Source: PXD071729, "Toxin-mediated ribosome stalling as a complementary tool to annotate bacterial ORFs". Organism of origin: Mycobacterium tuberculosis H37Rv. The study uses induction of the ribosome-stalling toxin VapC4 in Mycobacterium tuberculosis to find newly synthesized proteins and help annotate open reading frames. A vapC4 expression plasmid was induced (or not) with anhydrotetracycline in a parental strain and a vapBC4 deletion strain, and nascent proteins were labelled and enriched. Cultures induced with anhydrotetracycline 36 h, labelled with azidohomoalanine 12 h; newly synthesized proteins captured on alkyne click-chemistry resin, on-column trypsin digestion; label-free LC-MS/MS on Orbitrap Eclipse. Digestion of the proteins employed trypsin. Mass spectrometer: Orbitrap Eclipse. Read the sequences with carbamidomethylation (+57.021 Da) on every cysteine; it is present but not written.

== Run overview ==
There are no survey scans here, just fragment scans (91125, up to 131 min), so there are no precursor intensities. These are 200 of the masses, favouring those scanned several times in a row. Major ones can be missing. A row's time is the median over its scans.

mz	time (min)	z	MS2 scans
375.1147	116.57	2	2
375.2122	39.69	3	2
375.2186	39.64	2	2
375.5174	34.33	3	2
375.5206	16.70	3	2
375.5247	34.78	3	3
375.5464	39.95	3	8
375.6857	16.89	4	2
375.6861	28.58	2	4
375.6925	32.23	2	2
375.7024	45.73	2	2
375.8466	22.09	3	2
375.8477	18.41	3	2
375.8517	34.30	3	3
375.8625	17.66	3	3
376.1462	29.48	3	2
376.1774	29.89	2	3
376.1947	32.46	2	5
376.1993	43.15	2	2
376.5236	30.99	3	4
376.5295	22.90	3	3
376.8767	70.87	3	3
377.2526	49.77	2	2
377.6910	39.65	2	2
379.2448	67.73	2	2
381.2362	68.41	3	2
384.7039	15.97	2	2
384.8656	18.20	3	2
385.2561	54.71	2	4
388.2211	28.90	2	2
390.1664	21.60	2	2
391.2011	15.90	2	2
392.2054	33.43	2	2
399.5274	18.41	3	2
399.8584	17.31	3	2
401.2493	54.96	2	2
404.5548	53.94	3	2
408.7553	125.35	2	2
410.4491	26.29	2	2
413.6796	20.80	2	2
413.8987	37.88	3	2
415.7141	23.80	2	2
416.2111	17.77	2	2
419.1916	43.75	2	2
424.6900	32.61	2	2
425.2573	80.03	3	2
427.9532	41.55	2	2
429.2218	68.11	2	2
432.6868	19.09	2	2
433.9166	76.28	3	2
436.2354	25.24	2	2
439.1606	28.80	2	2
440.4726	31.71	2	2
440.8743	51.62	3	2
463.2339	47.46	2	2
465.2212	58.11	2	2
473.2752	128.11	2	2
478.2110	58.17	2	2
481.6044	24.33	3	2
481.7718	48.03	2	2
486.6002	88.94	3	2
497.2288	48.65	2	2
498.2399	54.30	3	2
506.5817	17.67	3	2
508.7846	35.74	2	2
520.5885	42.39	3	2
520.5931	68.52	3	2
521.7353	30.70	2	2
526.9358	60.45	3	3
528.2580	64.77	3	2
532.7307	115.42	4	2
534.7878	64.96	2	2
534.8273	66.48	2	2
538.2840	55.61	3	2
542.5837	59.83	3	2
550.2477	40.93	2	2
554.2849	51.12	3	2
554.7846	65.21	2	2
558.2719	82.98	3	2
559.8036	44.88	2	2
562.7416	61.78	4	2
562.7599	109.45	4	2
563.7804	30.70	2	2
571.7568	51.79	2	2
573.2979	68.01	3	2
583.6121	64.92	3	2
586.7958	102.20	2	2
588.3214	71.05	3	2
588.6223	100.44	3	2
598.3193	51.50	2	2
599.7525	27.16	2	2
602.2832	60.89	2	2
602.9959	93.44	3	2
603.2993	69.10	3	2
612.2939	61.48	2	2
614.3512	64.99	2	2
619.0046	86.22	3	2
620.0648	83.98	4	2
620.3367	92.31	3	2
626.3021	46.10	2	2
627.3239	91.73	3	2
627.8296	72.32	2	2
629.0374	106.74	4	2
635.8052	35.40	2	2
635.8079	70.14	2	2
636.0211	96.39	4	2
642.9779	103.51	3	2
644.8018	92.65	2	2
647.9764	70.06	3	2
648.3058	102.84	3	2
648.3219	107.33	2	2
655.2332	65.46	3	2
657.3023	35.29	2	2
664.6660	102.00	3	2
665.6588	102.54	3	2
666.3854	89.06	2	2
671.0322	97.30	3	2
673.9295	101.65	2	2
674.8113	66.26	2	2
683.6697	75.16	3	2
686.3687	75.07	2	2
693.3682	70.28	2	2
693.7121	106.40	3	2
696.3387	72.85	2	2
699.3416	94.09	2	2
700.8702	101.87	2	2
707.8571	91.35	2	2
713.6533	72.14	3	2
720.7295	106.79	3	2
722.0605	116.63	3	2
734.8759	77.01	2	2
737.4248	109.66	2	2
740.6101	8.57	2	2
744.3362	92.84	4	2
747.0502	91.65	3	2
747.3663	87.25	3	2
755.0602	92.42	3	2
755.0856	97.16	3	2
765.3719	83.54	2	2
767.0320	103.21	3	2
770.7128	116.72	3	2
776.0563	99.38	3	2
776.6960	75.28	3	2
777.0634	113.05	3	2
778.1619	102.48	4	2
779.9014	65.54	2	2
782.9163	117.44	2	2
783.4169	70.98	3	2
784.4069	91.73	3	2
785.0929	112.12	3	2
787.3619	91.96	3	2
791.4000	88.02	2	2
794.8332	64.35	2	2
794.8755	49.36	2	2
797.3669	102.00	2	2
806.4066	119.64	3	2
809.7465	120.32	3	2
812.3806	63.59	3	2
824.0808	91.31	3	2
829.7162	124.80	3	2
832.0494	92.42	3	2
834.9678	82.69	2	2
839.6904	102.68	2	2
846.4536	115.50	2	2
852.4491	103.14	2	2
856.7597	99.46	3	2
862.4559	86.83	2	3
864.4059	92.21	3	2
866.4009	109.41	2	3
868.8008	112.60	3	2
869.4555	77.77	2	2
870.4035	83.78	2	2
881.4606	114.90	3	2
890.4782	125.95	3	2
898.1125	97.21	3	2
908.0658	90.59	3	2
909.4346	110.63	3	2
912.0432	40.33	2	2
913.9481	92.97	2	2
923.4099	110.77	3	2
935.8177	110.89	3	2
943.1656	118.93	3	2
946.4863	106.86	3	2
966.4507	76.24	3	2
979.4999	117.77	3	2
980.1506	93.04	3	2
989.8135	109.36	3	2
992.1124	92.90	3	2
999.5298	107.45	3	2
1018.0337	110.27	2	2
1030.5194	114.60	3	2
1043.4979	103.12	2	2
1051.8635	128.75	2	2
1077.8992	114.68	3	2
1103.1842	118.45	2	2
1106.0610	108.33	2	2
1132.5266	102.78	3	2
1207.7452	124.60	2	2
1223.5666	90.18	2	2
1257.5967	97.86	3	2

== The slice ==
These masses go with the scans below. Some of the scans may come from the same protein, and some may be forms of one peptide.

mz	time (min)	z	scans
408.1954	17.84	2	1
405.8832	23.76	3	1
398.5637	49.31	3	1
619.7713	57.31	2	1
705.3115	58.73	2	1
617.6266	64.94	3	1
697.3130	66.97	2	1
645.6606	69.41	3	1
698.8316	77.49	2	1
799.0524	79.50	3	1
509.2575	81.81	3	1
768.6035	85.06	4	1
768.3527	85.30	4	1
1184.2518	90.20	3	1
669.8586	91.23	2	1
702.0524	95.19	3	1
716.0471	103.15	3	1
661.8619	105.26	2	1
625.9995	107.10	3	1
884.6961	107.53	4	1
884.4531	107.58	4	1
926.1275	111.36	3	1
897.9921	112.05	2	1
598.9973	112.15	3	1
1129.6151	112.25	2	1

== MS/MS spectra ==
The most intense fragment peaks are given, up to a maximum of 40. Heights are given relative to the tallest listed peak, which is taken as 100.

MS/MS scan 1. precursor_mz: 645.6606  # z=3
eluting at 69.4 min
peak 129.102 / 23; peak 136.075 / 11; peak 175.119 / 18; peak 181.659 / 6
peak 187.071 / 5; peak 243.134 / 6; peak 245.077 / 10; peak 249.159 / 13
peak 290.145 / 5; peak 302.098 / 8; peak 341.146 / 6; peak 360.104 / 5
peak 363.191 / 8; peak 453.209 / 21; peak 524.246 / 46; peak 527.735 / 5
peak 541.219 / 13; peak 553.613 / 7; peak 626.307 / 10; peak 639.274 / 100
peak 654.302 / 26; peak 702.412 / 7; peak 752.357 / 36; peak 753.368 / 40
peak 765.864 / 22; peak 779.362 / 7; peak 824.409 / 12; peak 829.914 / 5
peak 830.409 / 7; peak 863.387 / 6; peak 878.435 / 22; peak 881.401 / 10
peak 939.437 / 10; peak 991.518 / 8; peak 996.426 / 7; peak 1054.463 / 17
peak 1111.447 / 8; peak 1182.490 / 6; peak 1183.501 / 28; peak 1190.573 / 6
Putative peptide: YIKPGGEPIHDVEYW(kyn)K
Confidence: less likely, 30%
Other contenders: none found
Source protein: Polyketide synthase Pks13 (pks13, I6X8D2), if the peptide is right
Labelled peaks: y9 1190.573 | y13++ 765.864 | y14++ 829.914 | y14+++ 553.613 | y1-H2O 129.102 | a2 249.159 | Imm-Y 136.075 | y14++ 13C 830.409

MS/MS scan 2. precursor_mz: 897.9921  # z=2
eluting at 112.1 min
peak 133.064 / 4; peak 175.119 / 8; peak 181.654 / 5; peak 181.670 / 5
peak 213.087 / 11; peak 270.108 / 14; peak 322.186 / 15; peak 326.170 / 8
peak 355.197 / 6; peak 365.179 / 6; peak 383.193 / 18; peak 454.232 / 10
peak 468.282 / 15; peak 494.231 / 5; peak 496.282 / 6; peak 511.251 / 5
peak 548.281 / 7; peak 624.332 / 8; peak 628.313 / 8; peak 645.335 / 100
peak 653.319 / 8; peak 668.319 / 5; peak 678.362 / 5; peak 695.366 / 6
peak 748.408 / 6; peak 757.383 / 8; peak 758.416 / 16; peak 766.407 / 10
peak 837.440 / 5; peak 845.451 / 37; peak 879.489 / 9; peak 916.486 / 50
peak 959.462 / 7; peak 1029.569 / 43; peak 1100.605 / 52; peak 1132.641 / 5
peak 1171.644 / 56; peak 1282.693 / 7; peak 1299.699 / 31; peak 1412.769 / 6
Putative peptide: LGPDLQAALASLPPEFR
Confidence: almost certain, 99%
Other contenders: none found
Source protein: ECF RNA polymerase sigma factor SigE (sigE, P9WGG7)
Labelled peaks: y1 175.119 | y2 322.186 | y4 548.281 | y5 645.335 | y6 758.416 | y7 845.451 | y8 916.486 | y9 1029.569 | y10 1100.605 | y11 1171.644 | y12 1299.699 | b4 383.193 | b6 624.332 | b7 695.366 | b8 766.407 | b9 879.489 | y5-NH3 628.313 | b4-H2O 365.179 | b12-H2O 1132.641 | a4 355.197 | int. PD 213.087 | int. GPD 270.108 | int. PDL 326.170 | int. PDLQ 454.232

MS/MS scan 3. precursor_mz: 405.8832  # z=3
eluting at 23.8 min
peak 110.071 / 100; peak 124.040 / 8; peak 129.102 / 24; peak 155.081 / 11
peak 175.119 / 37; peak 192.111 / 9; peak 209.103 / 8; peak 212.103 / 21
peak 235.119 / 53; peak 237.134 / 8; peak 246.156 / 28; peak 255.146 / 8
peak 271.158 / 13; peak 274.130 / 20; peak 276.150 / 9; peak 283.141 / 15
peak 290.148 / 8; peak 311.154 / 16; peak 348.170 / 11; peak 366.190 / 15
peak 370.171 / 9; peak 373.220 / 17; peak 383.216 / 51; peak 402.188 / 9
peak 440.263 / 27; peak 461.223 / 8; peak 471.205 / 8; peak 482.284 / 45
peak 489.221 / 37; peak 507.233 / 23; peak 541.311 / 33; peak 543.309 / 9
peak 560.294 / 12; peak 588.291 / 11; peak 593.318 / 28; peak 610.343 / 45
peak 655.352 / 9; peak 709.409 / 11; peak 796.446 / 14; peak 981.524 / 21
Putative peptide: HPGGASVQVHAR
Confidence: almost certain, 99%
Other contenders: none found
Source protein: Polyketide synthase Pks13 (pks13, I6X8D2)
Labelled peaks: y1 175.119 | y2 246.156 | y3 383.216 | y3++ 192.111 | y4 482.284 | y5 610.343 | y6 709.409 | y7 796.446 | y10 981.524 | b2 235.119 | b6 507.233 | y3-NH3 366.190 | y5-NH3 593.318 | b3-H2O 274.130 | b5-H2O 402.188 | b6-H2O 489.221 | b7-H2O 588.291 | int. PG 155.081 | int. HA 209.103 | int. PGG 212.103 | int. VH 237.134 | int. PGGA 283.141 | int. PGGAS 370.171 | Imm-H 110.071

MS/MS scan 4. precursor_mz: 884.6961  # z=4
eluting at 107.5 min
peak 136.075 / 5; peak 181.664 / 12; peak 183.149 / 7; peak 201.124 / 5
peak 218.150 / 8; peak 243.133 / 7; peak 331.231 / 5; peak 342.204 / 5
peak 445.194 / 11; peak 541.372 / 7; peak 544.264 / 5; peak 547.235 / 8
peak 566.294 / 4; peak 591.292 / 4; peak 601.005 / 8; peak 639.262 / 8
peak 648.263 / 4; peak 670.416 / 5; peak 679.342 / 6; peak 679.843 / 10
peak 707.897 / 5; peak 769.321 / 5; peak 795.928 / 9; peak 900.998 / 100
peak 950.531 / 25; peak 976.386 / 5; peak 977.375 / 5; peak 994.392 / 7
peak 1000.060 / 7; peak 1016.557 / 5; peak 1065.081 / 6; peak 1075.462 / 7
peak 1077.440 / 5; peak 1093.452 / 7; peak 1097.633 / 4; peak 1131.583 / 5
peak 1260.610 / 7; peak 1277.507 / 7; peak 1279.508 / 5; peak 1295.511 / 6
Putative peptide: QPDGGW(kyn)GEYVSDLEVVPIGGEHIQAIDEPIIAK
Confidence: less likely, 35%
Other contenders: none found
Source protein: Polyketide synthase Pks13 (pks13, I6X8D2), if the peptide is right
Labelled peaks: y2 218.150 | y3 331.231 | y5 541.372 | y6 670.416 | y10 1097.633 | y15++ 795.928 | y17++ 900.998 | y17+++ 601.005 | y18++ 950.531 | y19++ 1000.060 | b9 994.392 | b10 1093.452 | b12 1295.511 | y2-NH3 201.124 | b9-H2O 976.386 | b9-NH3 977.375 | b10-H2O 1075.462 | b12-H2O 1277.507 | int. LE 243.133 | int. LEV 342.204 | int. SDLE 445.194 | int. PIGGEH 591.292 | Imm-Y 136.075

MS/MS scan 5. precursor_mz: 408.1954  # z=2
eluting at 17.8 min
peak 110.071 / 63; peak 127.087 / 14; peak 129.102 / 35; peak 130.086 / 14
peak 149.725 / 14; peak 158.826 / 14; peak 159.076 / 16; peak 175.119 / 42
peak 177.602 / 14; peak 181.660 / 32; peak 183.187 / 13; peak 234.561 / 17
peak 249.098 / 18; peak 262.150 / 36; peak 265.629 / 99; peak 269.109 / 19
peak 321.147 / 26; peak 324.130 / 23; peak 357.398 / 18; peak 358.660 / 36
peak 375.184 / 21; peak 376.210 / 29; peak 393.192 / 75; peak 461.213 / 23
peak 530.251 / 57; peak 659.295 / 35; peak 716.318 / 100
Putative peptide: VGEHMSR
Confidence: almost certain, 99%
Other contenders: none found
Source protein: Polyketide synthase Pks13 (pks13, I6X8D2)
Labelled peaks: y1 175.119 | y2 262.150 | y3 393.192 | y4 530.251 | y4++ 265.629 | y5 659.295 | y6 716.318 | y6++ 358.660 | y3-H2O 375.184 | y5-H2O++ 321.147 | a2 129.102 | int. HM 269.109 | int. GEH 324.130 | Imm-H 110.071

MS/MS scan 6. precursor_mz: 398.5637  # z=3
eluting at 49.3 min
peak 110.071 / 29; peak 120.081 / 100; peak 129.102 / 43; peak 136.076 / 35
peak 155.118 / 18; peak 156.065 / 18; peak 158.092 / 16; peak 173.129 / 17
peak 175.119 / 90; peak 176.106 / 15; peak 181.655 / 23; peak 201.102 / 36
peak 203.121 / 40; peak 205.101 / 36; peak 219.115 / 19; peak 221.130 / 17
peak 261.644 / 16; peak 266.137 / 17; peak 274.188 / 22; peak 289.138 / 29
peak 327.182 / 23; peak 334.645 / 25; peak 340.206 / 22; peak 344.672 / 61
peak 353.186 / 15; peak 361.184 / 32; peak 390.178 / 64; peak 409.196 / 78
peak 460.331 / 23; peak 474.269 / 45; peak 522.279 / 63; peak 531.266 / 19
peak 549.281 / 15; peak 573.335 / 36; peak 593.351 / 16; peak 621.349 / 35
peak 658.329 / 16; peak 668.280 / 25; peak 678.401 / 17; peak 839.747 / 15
Putative peptide: RHDLVVLGER
Confidence: almost certain, 99%
Other contenders: none found
Source protein: Uncharacterized protein Rv3421c (Rv3421c, P9WKY7)
Labelled peaks: y1 175.119 | y3 361.184 | y4 474.269 | y5 573.335 | b3 409.196 | b3++ 205.101 | b4 522.279 | b4++ 261.644 | b5 621.349 | y1-NH3 158.092 | a5 593.351 | Imm-H 110.071

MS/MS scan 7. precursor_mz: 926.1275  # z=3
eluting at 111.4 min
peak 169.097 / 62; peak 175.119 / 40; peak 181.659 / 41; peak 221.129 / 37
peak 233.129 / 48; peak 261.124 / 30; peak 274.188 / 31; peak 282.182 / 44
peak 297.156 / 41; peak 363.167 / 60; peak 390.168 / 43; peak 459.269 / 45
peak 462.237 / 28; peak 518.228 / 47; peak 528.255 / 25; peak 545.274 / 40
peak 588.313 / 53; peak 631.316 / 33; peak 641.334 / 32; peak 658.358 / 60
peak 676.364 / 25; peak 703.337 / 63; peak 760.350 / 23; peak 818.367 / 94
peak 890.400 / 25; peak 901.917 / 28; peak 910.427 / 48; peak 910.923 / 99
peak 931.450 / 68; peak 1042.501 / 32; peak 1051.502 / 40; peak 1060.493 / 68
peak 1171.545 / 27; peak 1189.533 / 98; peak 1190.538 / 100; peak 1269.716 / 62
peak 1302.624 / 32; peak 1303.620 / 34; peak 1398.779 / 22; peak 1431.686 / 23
Putative peptide: TFNVTIPAIPYEQLEELDDEGQVR
Confidence: almost certain, 99%
Other contenders: none found
Source protein: Polyketide synthase Pks13 (pks13, I6X8D2)
Labelled peaks: y1 175.119 | y2 274.188 | y4 459.269 | y5 588.313 | y6 703.337 | y7 818.367 | y8 931.450 | y9 1060.493 | y10 1189.533 | y11 1302.624 | y15++ 910.427 | b3 363.167 | b4 462.237 | b6 676.364 | y10-H2O 1171.545 | y15-NH3++ 901.917 | y18-NH3++ 1042.501 | b5-H2O 545.274 | b6-H2O 658.358 | a2 221.129 | int. PA 169.097 | int. PY-CO 233.129 | int. PY 261.124 | int. IPA 282.182 | int. PYE 390.168 | int. PYEQ 518.228 | int. PYEQLE 760.350 | y15++ 13C 910.923 | y10 13C 1190.538 | y11 13C 1303.620

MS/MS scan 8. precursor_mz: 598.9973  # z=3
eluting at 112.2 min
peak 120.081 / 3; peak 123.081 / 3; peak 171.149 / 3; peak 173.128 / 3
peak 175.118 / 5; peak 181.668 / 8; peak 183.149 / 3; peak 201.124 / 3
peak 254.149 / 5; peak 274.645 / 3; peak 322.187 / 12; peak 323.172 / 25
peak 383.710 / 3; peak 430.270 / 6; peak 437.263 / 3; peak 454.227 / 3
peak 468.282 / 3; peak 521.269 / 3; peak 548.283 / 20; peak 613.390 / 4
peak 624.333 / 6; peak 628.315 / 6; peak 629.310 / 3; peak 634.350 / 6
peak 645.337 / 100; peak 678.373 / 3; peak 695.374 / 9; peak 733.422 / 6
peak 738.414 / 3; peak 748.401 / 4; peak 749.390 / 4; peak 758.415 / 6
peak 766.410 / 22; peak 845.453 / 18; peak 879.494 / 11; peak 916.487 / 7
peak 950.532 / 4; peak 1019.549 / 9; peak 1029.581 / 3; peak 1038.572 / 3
Same neutral mass as scan 2, in a different charge state and at about the same time. Shared peaks include that scan's y1, y2, y4, y5, y6, y7, y8 and y9.
Putative peptide: LGPDLQAALASLPPEFR
Confidence: almost certain, 99%
Other contenders: none found
Source protein: ECF RNA polymerase sigma factor SigE (sigE, P9WGG7)
Labelled peaks: y1 175.118 | y2 322.187 | y4 548.283 | y4++ 274.645 | y5 645.337 | y5++ 323.172 | y6 758.415 | y7 845.453 | y8 916.487 | y9 1029.581 | b6 624.333 | b7 695.374 | b8 766.410 | b9 879.494 | b10 950.532 | y5-NH3 628.315 | b8-H2O 748.401 | b8-NH3 749.390 | b11-H2O 1019.549 | a8 738.414 | int. SL-CO 173.128 | int. SL 201.124 | int. PDLQ 454.227 | Imm-F 120.081

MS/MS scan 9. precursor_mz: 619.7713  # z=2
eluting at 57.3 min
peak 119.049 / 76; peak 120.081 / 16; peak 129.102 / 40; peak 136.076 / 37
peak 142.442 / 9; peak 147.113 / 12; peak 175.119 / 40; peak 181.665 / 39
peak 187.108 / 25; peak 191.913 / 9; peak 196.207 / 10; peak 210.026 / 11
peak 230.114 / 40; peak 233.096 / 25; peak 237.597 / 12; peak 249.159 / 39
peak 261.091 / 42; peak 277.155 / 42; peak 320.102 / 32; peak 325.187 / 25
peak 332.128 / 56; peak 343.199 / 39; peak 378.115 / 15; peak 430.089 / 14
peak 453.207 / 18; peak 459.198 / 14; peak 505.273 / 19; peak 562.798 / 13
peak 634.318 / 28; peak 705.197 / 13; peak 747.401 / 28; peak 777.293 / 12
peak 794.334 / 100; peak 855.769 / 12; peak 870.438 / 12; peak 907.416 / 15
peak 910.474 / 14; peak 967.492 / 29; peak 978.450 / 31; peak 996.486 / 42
Putative peptide: MEALPEDYDR
Confidence: almost certain, 99%
Other contenders: none found
Source protein: ECF RNA polymerase sigma factor SigE (sigE, P9WGG7)
Labelled peaks: y1 175.119 | y3 453.207 | y6 794.334 | y7 907.416 | y8 978.450 | b2 261.091 | b3 332.128 | a2 233.096 | Imm-Y 136.076

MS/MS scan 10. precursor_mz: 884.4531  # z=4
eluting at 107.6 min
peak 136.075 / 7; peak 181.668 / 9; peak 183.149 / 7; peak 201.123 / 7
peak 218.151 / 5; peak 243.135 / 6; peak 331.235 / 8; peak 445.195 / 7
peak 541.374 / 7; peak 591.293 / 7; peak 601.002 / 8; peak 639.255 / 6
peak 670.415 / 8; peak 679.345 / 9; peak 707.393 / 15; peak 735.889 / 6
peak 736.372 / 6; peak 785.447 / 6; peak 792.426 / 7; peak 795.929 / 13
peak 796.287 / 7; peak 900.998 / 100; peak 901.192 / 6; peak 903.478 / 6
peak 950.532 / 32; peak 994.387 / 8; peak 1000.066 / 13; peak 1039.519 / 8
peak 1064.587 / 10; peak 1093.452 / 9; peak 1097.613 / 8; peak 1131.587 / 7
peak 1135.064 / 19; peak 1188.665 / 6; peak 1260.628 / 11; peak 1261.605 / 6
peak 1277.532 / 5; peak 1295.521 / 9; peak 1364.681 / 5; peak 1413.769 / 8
Putative peptide: QPDGGWGEYVSDLEVVPIGGEHIQAIDEPIIAK selected as M+3
Confidence: highly likely, 90%
Other contenders: none found
Source protein: Polyketide synthase Pks13 (pks13, I6X8D2)
Labelled peaks: y2 218.151 | y3 331.235 | y5 541.374 | y6 670.415 | y7 785.447 | y10 1097.613 | y15++ 795.929 | y17++ 900.998 | y17+++ 601.002 | y18++ 950.532 | y19++ 1000.066 | y20++ 1064.587 | y2-NH3 201.123 | int. LE 243.135 | int. SDLE 445.195 | int. PIGGEH 591.293 | Imm-Y 136.075

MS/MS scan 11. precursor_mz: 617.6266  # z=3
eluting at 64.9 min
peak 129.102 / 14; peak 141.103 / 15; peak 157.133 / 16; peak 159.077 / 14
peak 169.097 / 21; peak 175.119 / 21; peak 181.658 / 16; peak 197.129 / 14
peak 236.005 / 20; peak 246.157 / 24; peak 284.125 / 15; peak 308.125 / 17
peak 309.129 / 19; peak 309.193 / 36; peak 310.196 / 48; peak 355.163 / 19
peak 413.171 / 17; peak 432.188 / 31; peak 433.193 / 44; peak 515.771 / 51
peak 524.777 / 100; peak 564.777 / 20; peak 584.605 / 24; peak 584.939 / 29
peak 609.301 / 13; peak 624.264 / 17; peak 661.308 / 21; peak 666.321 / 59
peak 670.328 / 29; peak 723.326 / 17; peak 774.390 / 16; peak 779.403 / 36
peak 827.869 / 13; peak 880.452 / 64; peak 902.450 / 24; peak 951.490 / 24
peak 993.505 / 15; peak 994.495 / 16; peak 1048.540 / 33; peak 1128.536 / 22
Putative peptide: VPADEPNPEQIYHDAR
Confidence: almost certain, 99%
Other contenders: none found
Source protein: ECF RNA polymerase sigma factor SigE (sigE, P9WGG7)
Labelled peaks: y1 175.119 | y2 246.157 | y5 661.308 | y6 774.390 | y7 902.450 | y9 1128.536 | y9++ 564.777 | y11++ 670.328 | y14++ 827.869 | y15+++ 584.605 | b2 197.129 | b7 723.326 | int. PAD 284.125 | int. PEQ 355.163 | int. PADEPN 624.264 | y15+++ 13C 584.939

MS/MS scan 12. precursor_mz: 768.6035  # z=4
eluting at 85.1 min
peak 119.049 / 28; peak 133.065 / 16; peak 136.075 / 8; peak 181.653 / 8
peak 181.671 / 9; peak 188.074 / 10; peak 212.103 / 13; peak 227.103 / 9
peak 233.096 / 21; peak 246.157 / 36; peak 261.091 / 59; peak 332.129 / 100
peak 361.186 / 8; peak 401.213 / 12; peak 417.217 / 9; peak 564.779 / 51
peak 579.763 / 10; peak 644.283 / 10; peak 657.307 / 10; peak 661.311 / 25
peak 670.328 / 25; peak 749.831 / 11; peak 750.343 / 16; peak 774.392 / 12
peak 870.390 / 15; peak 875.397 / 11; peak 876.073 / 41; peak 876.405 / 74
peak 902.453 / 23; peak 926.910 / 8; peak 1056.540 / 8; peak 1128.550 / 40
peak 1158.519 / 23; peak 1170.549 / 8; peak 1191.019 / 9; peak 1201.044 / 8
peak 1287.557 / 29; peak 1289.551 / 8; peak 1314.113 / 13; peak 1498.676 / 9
Putative peptide: MEALPEDYDRVPADEPNPEQIYHDAR selected as M+1
Confidence: highly likely, 90%
Other contenders: none found
Source protein: ECF RNA polymerase sigma factor SigE (sigE, P9WGG7)
Labelled peaks: y2 246.157 | y3 361.186 | y5 661.311 | y6 774.392 | y7 902.453 | y9 1128.550 | y9++ 564.779 | y11++ 670.328 | y15++ 876.405 | y22+++ 876.073 | b2 261.091 | b3 332.129 | y5-NH3 644.283 | a2 233.096 | int. PN 212.103 | int. PE 227.103 | Imm-Y 136.075

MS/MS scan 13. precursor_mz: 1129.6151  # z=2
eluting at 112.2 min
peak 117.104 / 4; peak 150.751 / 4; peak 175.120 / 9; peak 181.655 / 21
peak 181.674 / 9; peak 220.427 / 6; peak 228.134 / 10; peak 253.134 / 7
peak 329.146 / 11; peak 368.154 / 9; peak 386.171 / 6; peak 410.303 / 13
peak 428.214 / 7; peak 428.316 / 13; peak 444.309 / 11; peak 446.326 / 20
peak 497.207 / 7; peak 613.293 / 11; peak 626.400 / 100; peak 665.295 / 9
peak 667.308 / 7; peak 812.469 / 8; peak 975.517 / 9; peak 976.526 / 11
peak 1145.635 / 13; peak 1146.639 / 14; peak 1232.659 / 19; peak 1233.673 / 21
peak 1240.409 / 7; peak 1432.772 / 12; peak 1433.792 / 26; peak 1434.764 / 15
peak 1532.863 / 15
Putative peptide: unidentified
A peptide near this m/z would explain some peaks: VQEAGAGIVSLSGLYADPLGALR, charge 2, m/z 1129.11; its peaks: y1 175.120 | b2 228.134 | b4 428.214 | b7 613.293 | y6 626.400 | y11 1145.635 | y12 1232.659 | y14 1432.772

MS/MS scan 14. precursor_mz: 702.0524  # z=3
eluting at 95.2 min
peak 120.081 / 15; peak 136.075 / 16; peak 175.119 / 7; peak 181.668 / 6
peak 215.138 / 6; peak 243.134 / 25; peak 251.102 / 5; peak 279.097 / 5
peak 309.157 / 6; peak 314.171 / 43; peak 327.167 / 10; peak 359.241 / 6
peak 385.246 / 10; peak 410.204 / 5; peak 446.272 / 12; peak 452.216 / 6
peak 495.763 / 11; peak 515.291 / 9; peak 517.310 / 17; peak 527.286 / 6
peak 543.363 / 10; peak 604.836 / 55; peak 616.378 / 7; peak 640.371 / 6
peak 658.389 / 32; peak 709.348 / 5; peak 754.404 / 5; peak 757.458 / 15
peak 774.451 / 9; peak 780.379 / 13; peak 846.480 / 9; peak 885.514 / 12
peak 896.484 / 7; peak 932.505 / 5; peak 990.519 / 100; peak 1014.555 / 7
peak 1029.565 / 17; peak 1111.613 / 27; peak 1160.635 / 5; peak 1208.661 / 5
Putative peptide: AAPTQTVIGGPPEQVDAILAR
Confidence: highly likely, 90%
Other contenders: none found
Source protein: Polyketide synthase Pks13 (pks13, I6X8D2)
Labelled peaks: y1 175.119 | y3 359.241 | y5 543.363 | y6 658.389 | y7 757.458 | y8 885.514 | y9 1014.555 | y10 1111.613 | y11 1208.661 | y11++ 604.836 | b10 896.484 | b5-NH3 452.216 | int. GGPP 309.157 | int. PTQ 327.167 | int. PTQTV 527.286 | int. PTQTVI 640.371

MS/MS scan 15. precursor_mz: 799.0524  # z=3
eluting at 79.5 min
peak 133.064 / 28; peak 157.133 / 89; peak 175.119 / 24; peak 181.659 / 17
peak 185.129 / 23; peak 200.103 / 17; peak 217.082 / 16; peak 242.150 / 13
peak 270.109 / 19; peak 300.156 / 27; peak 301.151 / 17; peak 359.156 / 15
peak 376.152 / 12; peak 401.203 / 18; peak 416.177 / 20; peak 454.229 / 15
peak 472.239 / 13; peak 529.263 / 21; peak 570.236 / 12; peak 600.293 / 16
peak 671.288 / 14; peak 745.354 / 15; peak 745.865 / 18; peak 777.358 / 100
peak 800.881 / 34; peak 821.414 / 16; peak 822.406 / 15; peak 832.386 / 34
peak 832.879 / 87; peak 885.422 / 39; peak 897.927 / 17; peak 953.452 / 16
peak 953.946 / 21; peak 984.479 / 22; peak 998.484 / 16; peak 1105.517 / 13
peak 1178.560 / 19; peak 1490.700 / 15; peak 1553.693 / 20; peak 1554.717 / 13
Putative peptide: AIDTAQIQPYDGHVTLYM(ox)ADR selected as M+1
Confidence: almost certain, 99%
Other contenders: none found
Source protein: Polyketide synthase Pks13 (pks13, I6X8D2)
Labelled peaks: y1 175.119 | y5 671.288 | y7 885.422 | y8 984.479 | y10 1178.560 | y13 1553.693 | y13++ 777.358 | y15++ 897.927 | y19++ 1105.517 | b2 185.129 | b3 300.156 | b4 401.203 | b5 472.239 | b6 600.293 | y7-CH4SO 821.414 | y13-CH4SO++ 745.354 | y14-H2O++ 832.386 | y14-NH3++ 832.879 | y16-NH3++ 953.452 | b5-H2O 454.229 | a2 157.133 | int. AQ 200.103 | int. DT 217.082 | int. QI 242.150 | int. TAQ 301.151 | int. PYD 376.152 | int. DTAQ 416.177 | y16-NH3++ 13C 953.946

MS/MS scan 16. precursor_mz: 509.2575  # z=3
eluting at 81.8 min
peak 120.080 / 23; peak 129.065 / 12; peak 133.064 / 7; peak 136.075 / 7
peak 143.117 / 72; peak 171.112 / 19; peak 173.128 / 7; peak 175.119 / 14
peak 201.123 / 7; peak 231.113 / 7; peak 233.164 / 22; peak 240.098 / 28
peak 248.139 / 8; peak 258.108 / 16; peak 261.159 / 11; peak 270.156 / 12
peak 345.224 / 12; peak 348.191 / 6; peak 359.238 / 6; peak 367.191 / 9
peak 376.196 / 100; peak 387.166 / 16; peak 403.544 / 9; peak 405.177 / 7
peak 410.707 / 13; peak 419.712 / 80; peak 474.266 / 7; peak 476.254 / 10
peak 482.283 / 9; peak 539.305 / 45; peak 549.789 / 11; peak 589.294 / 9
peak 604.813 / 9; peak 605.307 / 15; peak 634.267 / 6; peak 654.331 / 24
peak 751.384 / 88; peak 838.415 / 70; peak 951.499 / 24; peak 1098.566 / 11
Putative peptide: LM(ox)ALVEYSADEIR
Confidence: about even, 55%
Other contenders: SQLHDTDALADALR [less likely, 5%]
Source protein: Polyketide synthase Pks13 (pks13, I6X8D2), if the peptide is right
Labelled peaks for the first candidate: y1 175.119 | y10-NH3++ 589.294 | Imm-Y 136.075
Further peaks fit a co-eluting peptide: GLEQFLSPDGHAVR, charge 3, m/z 509.26; its peaks: b2 171.112 | y3 345.224 | y4 482.283 | y5 539.305 | y6 654.331 | y7 751.384 | y8 838.415 | y9 951.499 | y10 1098.566

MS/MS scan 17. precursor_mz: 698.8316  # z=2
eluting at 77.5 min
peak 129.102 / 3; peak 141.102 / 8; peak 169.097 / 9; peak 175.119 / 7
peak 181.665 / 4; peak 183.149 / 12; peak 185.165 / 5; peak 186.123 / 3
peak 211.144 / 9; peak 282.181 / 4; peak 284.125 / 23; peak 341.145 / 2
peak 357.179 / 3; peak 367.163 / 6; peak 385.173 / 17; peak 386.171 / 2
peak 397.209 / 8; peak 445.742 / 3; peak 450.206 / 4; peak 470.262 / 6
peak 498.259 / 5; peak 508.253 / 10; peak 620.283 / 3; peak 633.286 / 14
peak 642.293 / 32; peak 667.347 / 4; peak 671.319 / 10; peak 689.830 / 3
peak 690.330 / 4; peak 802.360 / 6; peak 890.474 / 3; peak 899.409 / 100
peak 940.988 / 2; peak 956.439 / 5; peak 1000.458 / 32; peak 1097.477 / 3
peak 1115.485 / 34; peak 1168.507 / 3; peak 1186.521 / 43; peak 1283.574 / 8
Putative peptide: LPADTPMYGFER
Confidence: almost certain, 99%
Other contenders: none found
Source protein: Polyketide synthase Pks13 (pks13, I6X8D2)
Labelled peaks: y1 175.119 | y4 508.253 | y5 671.319 | y6 802.360 | y7 899.409 | y7++ 450.206 | y8 1000.458 | y9 1115.485 | y10 1186.521 | y11 1283.574 | y11++ 642.293 | b2 211.144 | b3 282.181 | b4 397.209 | b5 498.259 | y9-H2O 1097.477 | y10-H2O 1168.507 | y11-H2O++ 633.286 | a2 183.149 | a5 470.262 | precursor-H2O++ 689.830 | int. PA-CO 141.102 | int. PA 169.097 | int. PAD 284.125 | int. PADT 385.173 | precursor-H2O++ 13C 690.330

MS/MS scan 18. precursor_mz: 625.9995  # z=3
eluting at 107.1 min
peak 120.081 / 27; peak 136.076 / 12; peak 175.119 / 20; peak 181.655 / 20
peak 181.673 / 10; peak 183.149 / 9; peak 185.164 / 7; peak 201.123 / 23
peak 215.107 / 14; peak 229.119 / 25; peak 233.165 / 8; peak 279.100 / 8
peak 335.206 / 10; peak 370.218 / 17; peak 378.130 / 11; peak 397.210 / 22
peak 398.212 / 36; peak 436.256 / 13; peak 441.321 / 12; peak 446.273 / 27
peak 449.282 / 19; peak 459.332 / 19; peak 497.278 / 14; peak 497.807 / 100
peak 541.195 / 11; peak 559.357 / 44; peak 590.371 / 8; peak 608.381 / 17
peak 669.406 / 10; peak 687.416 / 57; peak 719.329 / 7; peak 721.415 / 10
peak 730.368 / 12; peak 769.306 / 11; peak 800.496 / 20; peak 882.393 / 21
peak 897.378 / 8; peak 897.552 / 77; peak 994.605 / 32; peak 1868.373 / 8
Putative peptide: VEYDFDLPPIQLTAVR
Confidence: almost certain, 99%
Other contenders: none found
Source protein: Polyketide synthase Pks13 (pks13, I6X8D2)
Labelled peaks: y1 175.119 | y4 446.273 | y5 559.357 | y6 687.416 | y7 800.496 | y8 897.552 | y8++ 449.282 | y9 994.605 | y9++ 497.807 | b2 229.119 | b6 769.306 | b7 882.393 | y6-H2O 669.406 | y6-H2O++ 335.206 | a2 201.123 | int. YD 279.100 | int. DFD 378.130 | int. PPIQ 436.256 | int. YDFD 541.195 | Imm-F 120.081 | Imm-Y 136.076

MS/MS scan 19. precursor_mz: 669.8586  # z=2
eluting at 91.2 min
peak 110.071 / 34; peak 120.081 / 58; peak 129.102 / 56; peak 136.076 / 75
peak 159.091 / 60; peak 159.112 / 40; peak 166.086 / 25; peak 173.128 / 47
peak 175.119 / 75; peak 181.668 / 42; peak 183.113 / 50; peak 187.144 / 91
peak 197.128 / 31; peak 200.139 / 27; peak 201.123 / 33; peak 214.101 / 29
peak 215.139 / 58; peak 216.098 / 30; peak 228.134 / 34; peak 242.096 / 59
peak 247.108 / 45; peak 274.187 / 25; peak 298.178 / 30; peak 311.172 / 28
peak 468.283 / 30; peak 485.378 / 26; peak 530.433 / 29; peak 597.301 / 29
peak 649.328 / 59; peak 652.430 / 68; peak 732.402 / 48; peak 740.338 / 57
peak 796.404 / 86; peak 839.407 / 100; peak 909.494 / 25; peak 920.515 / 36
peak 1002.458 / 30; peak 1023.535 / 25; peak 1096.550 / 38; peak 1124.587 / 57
Putative peptide: ITTNLFLDM(ox)VR
Confidence: almost certain, 99%
Other contenders: none found
Source protein: ECF RNA polymerase sigma factor SigE (sigE, P9WGG7)
Labelled peaks: y1 175.119 | y2 274.187 | y5 649.328 | y6 796.404 | y7 909.494 | y8 1023.535 | y9 1124.587 | b2 215.139 | y6-CH4SO 732.402 | b2-H2O 197.128 | b3-H2O 298.178 | a2 187.144 | Imm-F 120.081

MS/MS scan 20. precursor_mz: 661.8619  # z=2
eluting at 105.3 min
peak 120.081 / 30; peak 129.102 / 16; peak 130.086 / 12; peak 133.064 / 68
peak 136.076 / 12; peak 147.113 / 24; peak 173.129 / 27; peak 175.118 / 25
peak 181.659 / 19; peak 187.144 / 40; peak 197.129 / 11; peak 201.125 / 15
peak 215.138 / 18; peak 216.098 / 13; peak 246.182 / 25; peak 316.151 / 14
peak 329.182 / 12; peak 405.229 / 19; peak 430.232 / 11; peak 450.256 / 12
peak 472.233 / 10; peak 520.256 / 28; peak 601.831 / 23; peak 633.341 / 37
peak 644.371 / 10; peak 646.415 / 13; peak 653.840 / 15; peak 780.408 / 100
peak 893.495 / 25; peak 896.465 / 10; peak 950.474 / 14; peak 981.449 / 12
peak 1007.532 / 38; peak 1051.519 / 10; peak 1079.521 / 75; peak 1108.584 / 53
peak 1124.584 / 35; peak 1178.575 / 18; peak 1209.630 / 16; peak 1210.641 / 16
Against scan 19, the neutral mass is about 15.99 Da lighter. Shared peaks include scan 19's b2 and y1. Shifted by that mass: that scan's y5 to 633.341, y6 to 780.408, y7 to 893.495, y8 to 1007.532, y9 to 1108.584.
Putative peptide: ITTNLFLDMVR
Confidence: almost certain, 99%
Other contenders: none found
Source protein: ECF RNA polymerase sigma factor SigE (sigE, P9WGG7)
Labelled peaks: y1 175.118 | y3 405.229 | y4 520.256 | y5 633.341 | y6 780.408 | y7 893.495 | y8 1007.532 | y9 1108.584 | y10 1209.630 | b2 215.138 | b4 430.232 | b2-H2O 197.129 | a2 187.144 | int. TN 216.098 | int. TNL 329.182 | Imm-F 120.081 | y10 13C 1210.641

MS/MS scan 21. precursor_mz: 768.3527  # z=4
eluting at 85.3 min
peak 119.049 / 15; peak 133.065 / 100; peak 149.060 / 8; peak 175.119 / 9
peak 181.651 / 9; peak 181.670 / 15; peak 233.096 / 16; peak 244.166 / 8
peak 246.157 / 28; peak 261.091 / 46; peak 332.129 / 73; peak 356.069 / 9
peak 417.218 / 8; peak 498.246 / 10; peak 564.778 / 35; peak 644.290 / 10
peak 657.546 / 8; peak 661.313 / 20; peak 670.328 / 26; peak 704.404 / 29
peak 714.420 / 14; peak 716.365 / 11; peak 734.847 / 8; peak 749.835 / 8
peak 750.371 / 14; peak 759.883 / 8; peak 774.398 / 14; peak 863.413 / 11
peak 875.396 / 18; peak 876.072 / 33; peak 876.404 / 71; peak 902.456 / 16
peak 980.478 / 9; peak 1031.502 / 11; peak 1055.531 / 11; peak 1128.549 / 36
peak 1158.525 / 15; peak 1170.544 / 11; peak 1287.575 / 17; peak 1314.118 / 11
Relative to scan 11, the neutral mass is about 1219.52 Da heavier. Shared peaks include that scan's y1, y2, y5, y6, y7, y9, y9++ and y11++.
Putative peptide: MEALPEDYDRVPADEPNPEQIYHDAR
Confidence: almost certain, 99%
Other contenders: none found
Source protein: ECF RNA polymerase sigma factor SigE (sigE, P9WGG7)
Labelled peaks: y1 175.119 | y2 246.157 | y4 498.246 | y5 661.313 | y6 774.398 | y7 902.456 | y8 1031.502 | y9 1128.549 | y9++ 564.778 | y11++ 670.328 | y12++ 734.847 | y15++ 876.404 | y22+++ 876.072 | b2 261.091 | b3 332.129 | y5-NH3 644.290 | a2 233.096

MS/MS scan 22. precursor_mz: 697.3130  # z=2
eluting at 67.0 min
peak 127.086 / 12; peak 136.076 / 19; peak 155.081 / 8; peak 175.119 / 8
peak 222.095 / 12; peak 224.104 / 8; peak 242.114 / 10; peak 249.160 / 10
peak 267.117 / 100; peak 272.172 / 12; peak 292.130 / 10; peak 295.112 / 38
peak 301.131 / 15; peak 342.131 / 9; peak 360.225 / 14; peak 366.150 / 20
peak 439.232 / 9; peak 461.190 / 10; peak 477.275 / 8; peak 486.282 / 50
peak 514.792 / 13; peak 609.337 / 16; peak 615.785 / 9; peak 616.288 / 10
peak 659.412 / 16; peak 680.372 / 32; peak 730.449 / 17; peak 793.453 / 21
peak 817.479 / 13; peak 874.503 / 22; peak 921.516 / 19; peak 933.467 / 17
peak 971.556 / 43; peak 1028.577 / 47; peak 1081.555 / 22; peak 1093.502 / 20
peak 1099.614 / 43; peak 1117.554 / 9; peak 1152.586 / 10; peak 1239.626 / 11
Putative peptide: YHDDAIMFEPR
Confidence: highly likely, 90%
Other contenders: none found
Source protein: Polyketide synthase Pks13 (pks13, I6X8D2)
Labelled peaks: y1 175.119 | y2 272.172 | y9 1093.502 | y10++ 615.785 | b2 301.131 | Imm-Y 136.076 | y10++ 13C 616.288
Further peaks fit a co-eluting peptide: MYAGPGSASLVAAAK, charge 2, m/z 697.36; its peaks: b2 295.112 | y4 360.225 | b3 366.150 | y7 659.412 | y8 730.449 | y9 817.479 | y10 874.503 | y11 971.556 | y12 1028.577 | y13 1099.614

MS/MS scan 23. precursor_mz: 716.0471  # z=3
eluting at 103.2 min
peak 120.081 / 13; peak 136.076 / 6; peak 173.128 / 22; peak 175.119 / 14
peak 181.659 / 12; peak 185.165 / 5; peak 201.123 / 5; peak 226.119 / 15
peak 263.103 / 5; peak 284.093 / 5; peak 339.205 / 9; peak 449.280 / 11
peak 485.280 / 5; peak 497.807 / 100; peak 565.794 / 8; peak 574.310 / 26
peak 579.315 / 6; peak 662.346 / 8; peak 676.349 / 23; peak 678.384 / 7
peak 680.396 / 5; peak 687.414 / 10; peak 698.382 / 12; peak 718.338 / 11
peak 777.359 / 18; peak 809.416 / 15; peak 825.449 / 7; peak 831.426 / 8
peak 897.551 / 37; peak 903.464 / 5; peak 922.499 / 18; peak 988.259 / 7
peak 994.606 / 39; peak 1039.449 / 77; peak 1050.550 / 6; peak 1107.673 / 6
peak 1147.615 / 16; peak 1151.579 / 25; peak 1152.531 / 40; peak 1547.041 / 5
Against scan 18, the neutral mass is about 270.14 Da heavier. Shared peaks include that scan's y1, y6, y8, y8++, y9 and y9++. Shifted by that mass: scan 18's b6 to 1039.449 (b8 here), b7 to 1152.531 (b9 here).
Putative peptide: NRVEYDFDLPPIQLTAVR
Confidence: highly likely, 90%
Other contenders: none found
Source protein: Polyketide synthase Pks13 (pks13, I6X8D2)
Labelled peaks: y1 175.119 | y6 687.414 | y8 897.551 | y8++ 449.280 | y9 994.606 | y9++ 497.807 | b6 777.359 | b8 1039.449 | b9 1152.531 | int. DF 263.103 | int. PIQ 339.205 | Imm-F 120.081 | Imm-Y 136.076

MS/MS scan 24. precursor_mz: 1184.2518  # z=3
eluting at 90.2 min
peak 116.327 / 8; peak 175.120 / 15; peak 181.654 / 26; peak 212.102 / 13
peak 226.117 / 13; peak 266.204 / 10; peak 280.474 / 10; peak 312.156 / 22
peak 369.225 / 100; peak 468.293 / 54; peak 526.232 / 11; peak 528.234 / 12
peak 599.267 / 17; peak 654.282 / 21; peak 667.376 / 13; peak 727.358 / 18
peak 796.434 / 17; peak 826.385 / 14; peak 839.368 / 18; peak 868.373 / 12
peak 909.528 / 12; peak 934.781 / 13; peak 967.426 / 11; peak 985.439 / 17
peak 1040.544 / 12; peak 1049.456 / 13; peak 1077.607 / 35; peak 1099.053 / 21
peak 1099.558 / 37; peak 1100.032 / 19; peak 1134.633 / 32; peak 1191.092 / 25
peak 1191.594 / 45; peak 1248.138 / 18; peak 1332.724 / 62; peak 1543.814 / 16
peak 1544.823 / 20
Putative peptide: TEPVDSEAGVALPSPQN(deam)GEQPNPTGPALNVDVPPR
Confidence: about even, 60%
Other contenders: TEPVDSEAGVALPSPQNGEQPN(deam)PTGPALNVDVPPR [less likely, 20%]
Source protein: Polyketide synthase Pks13 (pks13, I6X8D2), if the peptide is right
Labelled peaks for the first candidate: y1 175.120 | y3 369.225 | y4 468.293 | y7 796.434 | y8 909.528 | y10 1077.607 | y11 1134.633 | y13 1332.724 | y15 1543.814 | y21++ 1099.558 | y23++ 1191.594 | y24++ 1248.138 | b10 985.439 | b9-H2O 868.373 | b10-H2O 967.426 | int. PN 212.102 | int. PQ 226.117 | int. PVD 312.156 | int. PVDSE 528.234 | int. PVDSEA 599.267 | y15 13C 1544.823

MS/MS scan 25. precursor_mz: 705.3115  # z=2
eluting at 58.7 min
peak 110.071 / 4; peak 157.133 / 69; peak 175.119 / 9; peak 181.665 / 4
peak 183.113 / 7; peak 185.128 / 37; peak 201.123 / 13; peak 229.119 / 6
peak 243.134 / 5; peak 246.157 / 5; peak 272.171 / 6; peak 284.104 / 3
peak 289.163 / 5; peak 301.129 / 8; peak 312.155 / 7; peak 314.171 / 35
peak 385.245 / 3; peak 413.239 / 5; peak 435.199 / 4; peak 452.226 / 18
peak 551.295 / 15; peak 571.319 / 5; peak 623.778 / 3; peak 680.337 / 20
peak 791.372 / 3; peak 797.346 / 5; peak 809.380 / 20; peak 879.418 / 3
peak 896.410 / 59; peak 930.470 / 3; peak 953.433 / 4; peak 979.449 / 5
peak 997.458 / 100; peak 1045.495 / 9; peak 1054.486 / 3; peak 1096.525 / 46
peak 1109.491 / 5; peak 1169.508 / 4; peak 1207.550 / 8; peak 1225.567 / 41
Compared with scan 22, this peptide measures about 16.00 Da heavier. The peaks in common include scan 22's b2, y1 and y2. Moved by the same mass, divided by the ion's charge: scan 22's y9 to 1109.491, y10++ to 623.778.
Putative peptide: YHDDAIM(ox)FEPR
Confidence: highly likely, 90%
Other contenders: none found
Source protein: Polyketide synthase Pks13 (pks13, I6X8D2)
Labelled peaks: y1 175.119 | y2 272.171 | y9 1109.491 | y10++ 623.778 | b2 301.129 | y6-NH3 791.372 | y8-CH4SO 930.470 | y9-CH4SO 1045.495 | Imm-H 110.071
Further peaks fit a co-eluting peptide: AIEVTSEEVYNR, charge 2, m/z 705.35; its peaks: b2 185.128 | y2 289.163 | b3 314.171 | b4 413.239 | y3 452.226 | y4 551.295 | y5 680.337 | y6 809.380 | y7 896.410 | y8 997.458 | y9 1096.525 | y10 1225.567

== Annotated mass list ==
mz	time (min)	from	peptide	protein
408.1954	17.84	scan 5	VGEHMSR	pks13
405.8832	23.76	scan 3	HPGGASVQVHAR	pks13
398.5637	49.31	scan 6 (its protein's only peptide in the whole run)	RHDLVVLGER	Rv3421c (rests on one peptide)
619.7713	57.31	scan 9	MEALPEDYDR	sigE
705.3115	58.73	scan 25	YHDDAIM(ox)FEPR	pks13
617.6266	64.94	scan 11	VPADEPNPEQIYHDAR	sigE
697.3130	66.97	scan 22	YHDDAIMFEPR	pks13
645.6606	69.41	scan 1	YIKPGGEPIHDVEYW(kyn)K (only a guess)	pks13, if the peptide is right
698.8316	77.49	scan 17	LPADTPMYGFER	pks13
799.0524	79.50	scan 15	AIDTAQIQPYDGHVTLYM(ox)ADR selected as M+1	pks13
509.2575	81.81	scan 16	LM(ox)ALVEYSADEIR (uncertain)	pks13, if the peptide is right
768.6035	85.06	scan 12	MEALPEDYDRVPADEPNPEQIYHDAR selected as M+1	sigE
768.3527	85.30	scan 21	MEALPEDYDRVPADEPNPEQIYHDAR	sigE
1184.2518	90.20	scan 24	TEPVDSEAGVALPSPQN(deam)GEQPNPTGPALNVDVPPR (uncertain)	pks13, if the peptide is right
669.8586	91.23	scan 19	ITTNLFLDM(ox)VR	sigE
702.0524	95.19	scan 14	AAPTQTVIGGPPEQVDAILAR	pks13
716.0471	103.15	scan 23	NRVEYDFDLPPIQLTAVR	pks13
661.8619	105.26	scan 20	ITTNLFLDMVR	sigE
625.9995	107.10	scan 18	VEYDFDLPPIQLTAVR	pks13
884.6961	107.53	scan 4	QPDGGW(kyn)GEYVSDLEVVPIGGEHIQAIDEPIIAK (only a guess)	pks13, if the peptide is right
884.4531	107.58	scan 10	QPDGGWGEYVSDLEVVPIGGEHIQAIDEPIIAK selected as M+3	pks13
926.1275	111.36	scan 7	TFNVTIPAIPYEQLEELDDEGQVR	pks13
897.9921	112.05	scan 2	LGPDLQAALASLPPEFR	sigE
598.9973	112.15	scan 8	LGPDLQAALASLPPEFR	sigE
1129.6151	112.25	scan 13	unknown	-

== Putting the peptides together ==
- Scans 2, 8, 9, 11, 12, 19, 20 and 21: 5 peptides of ECF RNA polymerase sigma factor SigE (sigE, P9WGG7). These scans cover residues 139-149 and 156-198 of its 257 residues.
- Scans 3, 5, 7, 10, 14, 15, 17, 18, 22, 23 and 25: 10 peptides of Polyketide synthase Pks13 (pks13, I6X8D2). These scans cover residues 871-891, 1145-1156, 1274-1291, 1491-1502, 1589-1612, 1642-1673 and 1678-1717 of its 1733 residues. Scans 1, 4, 16 and 24 may belong here too.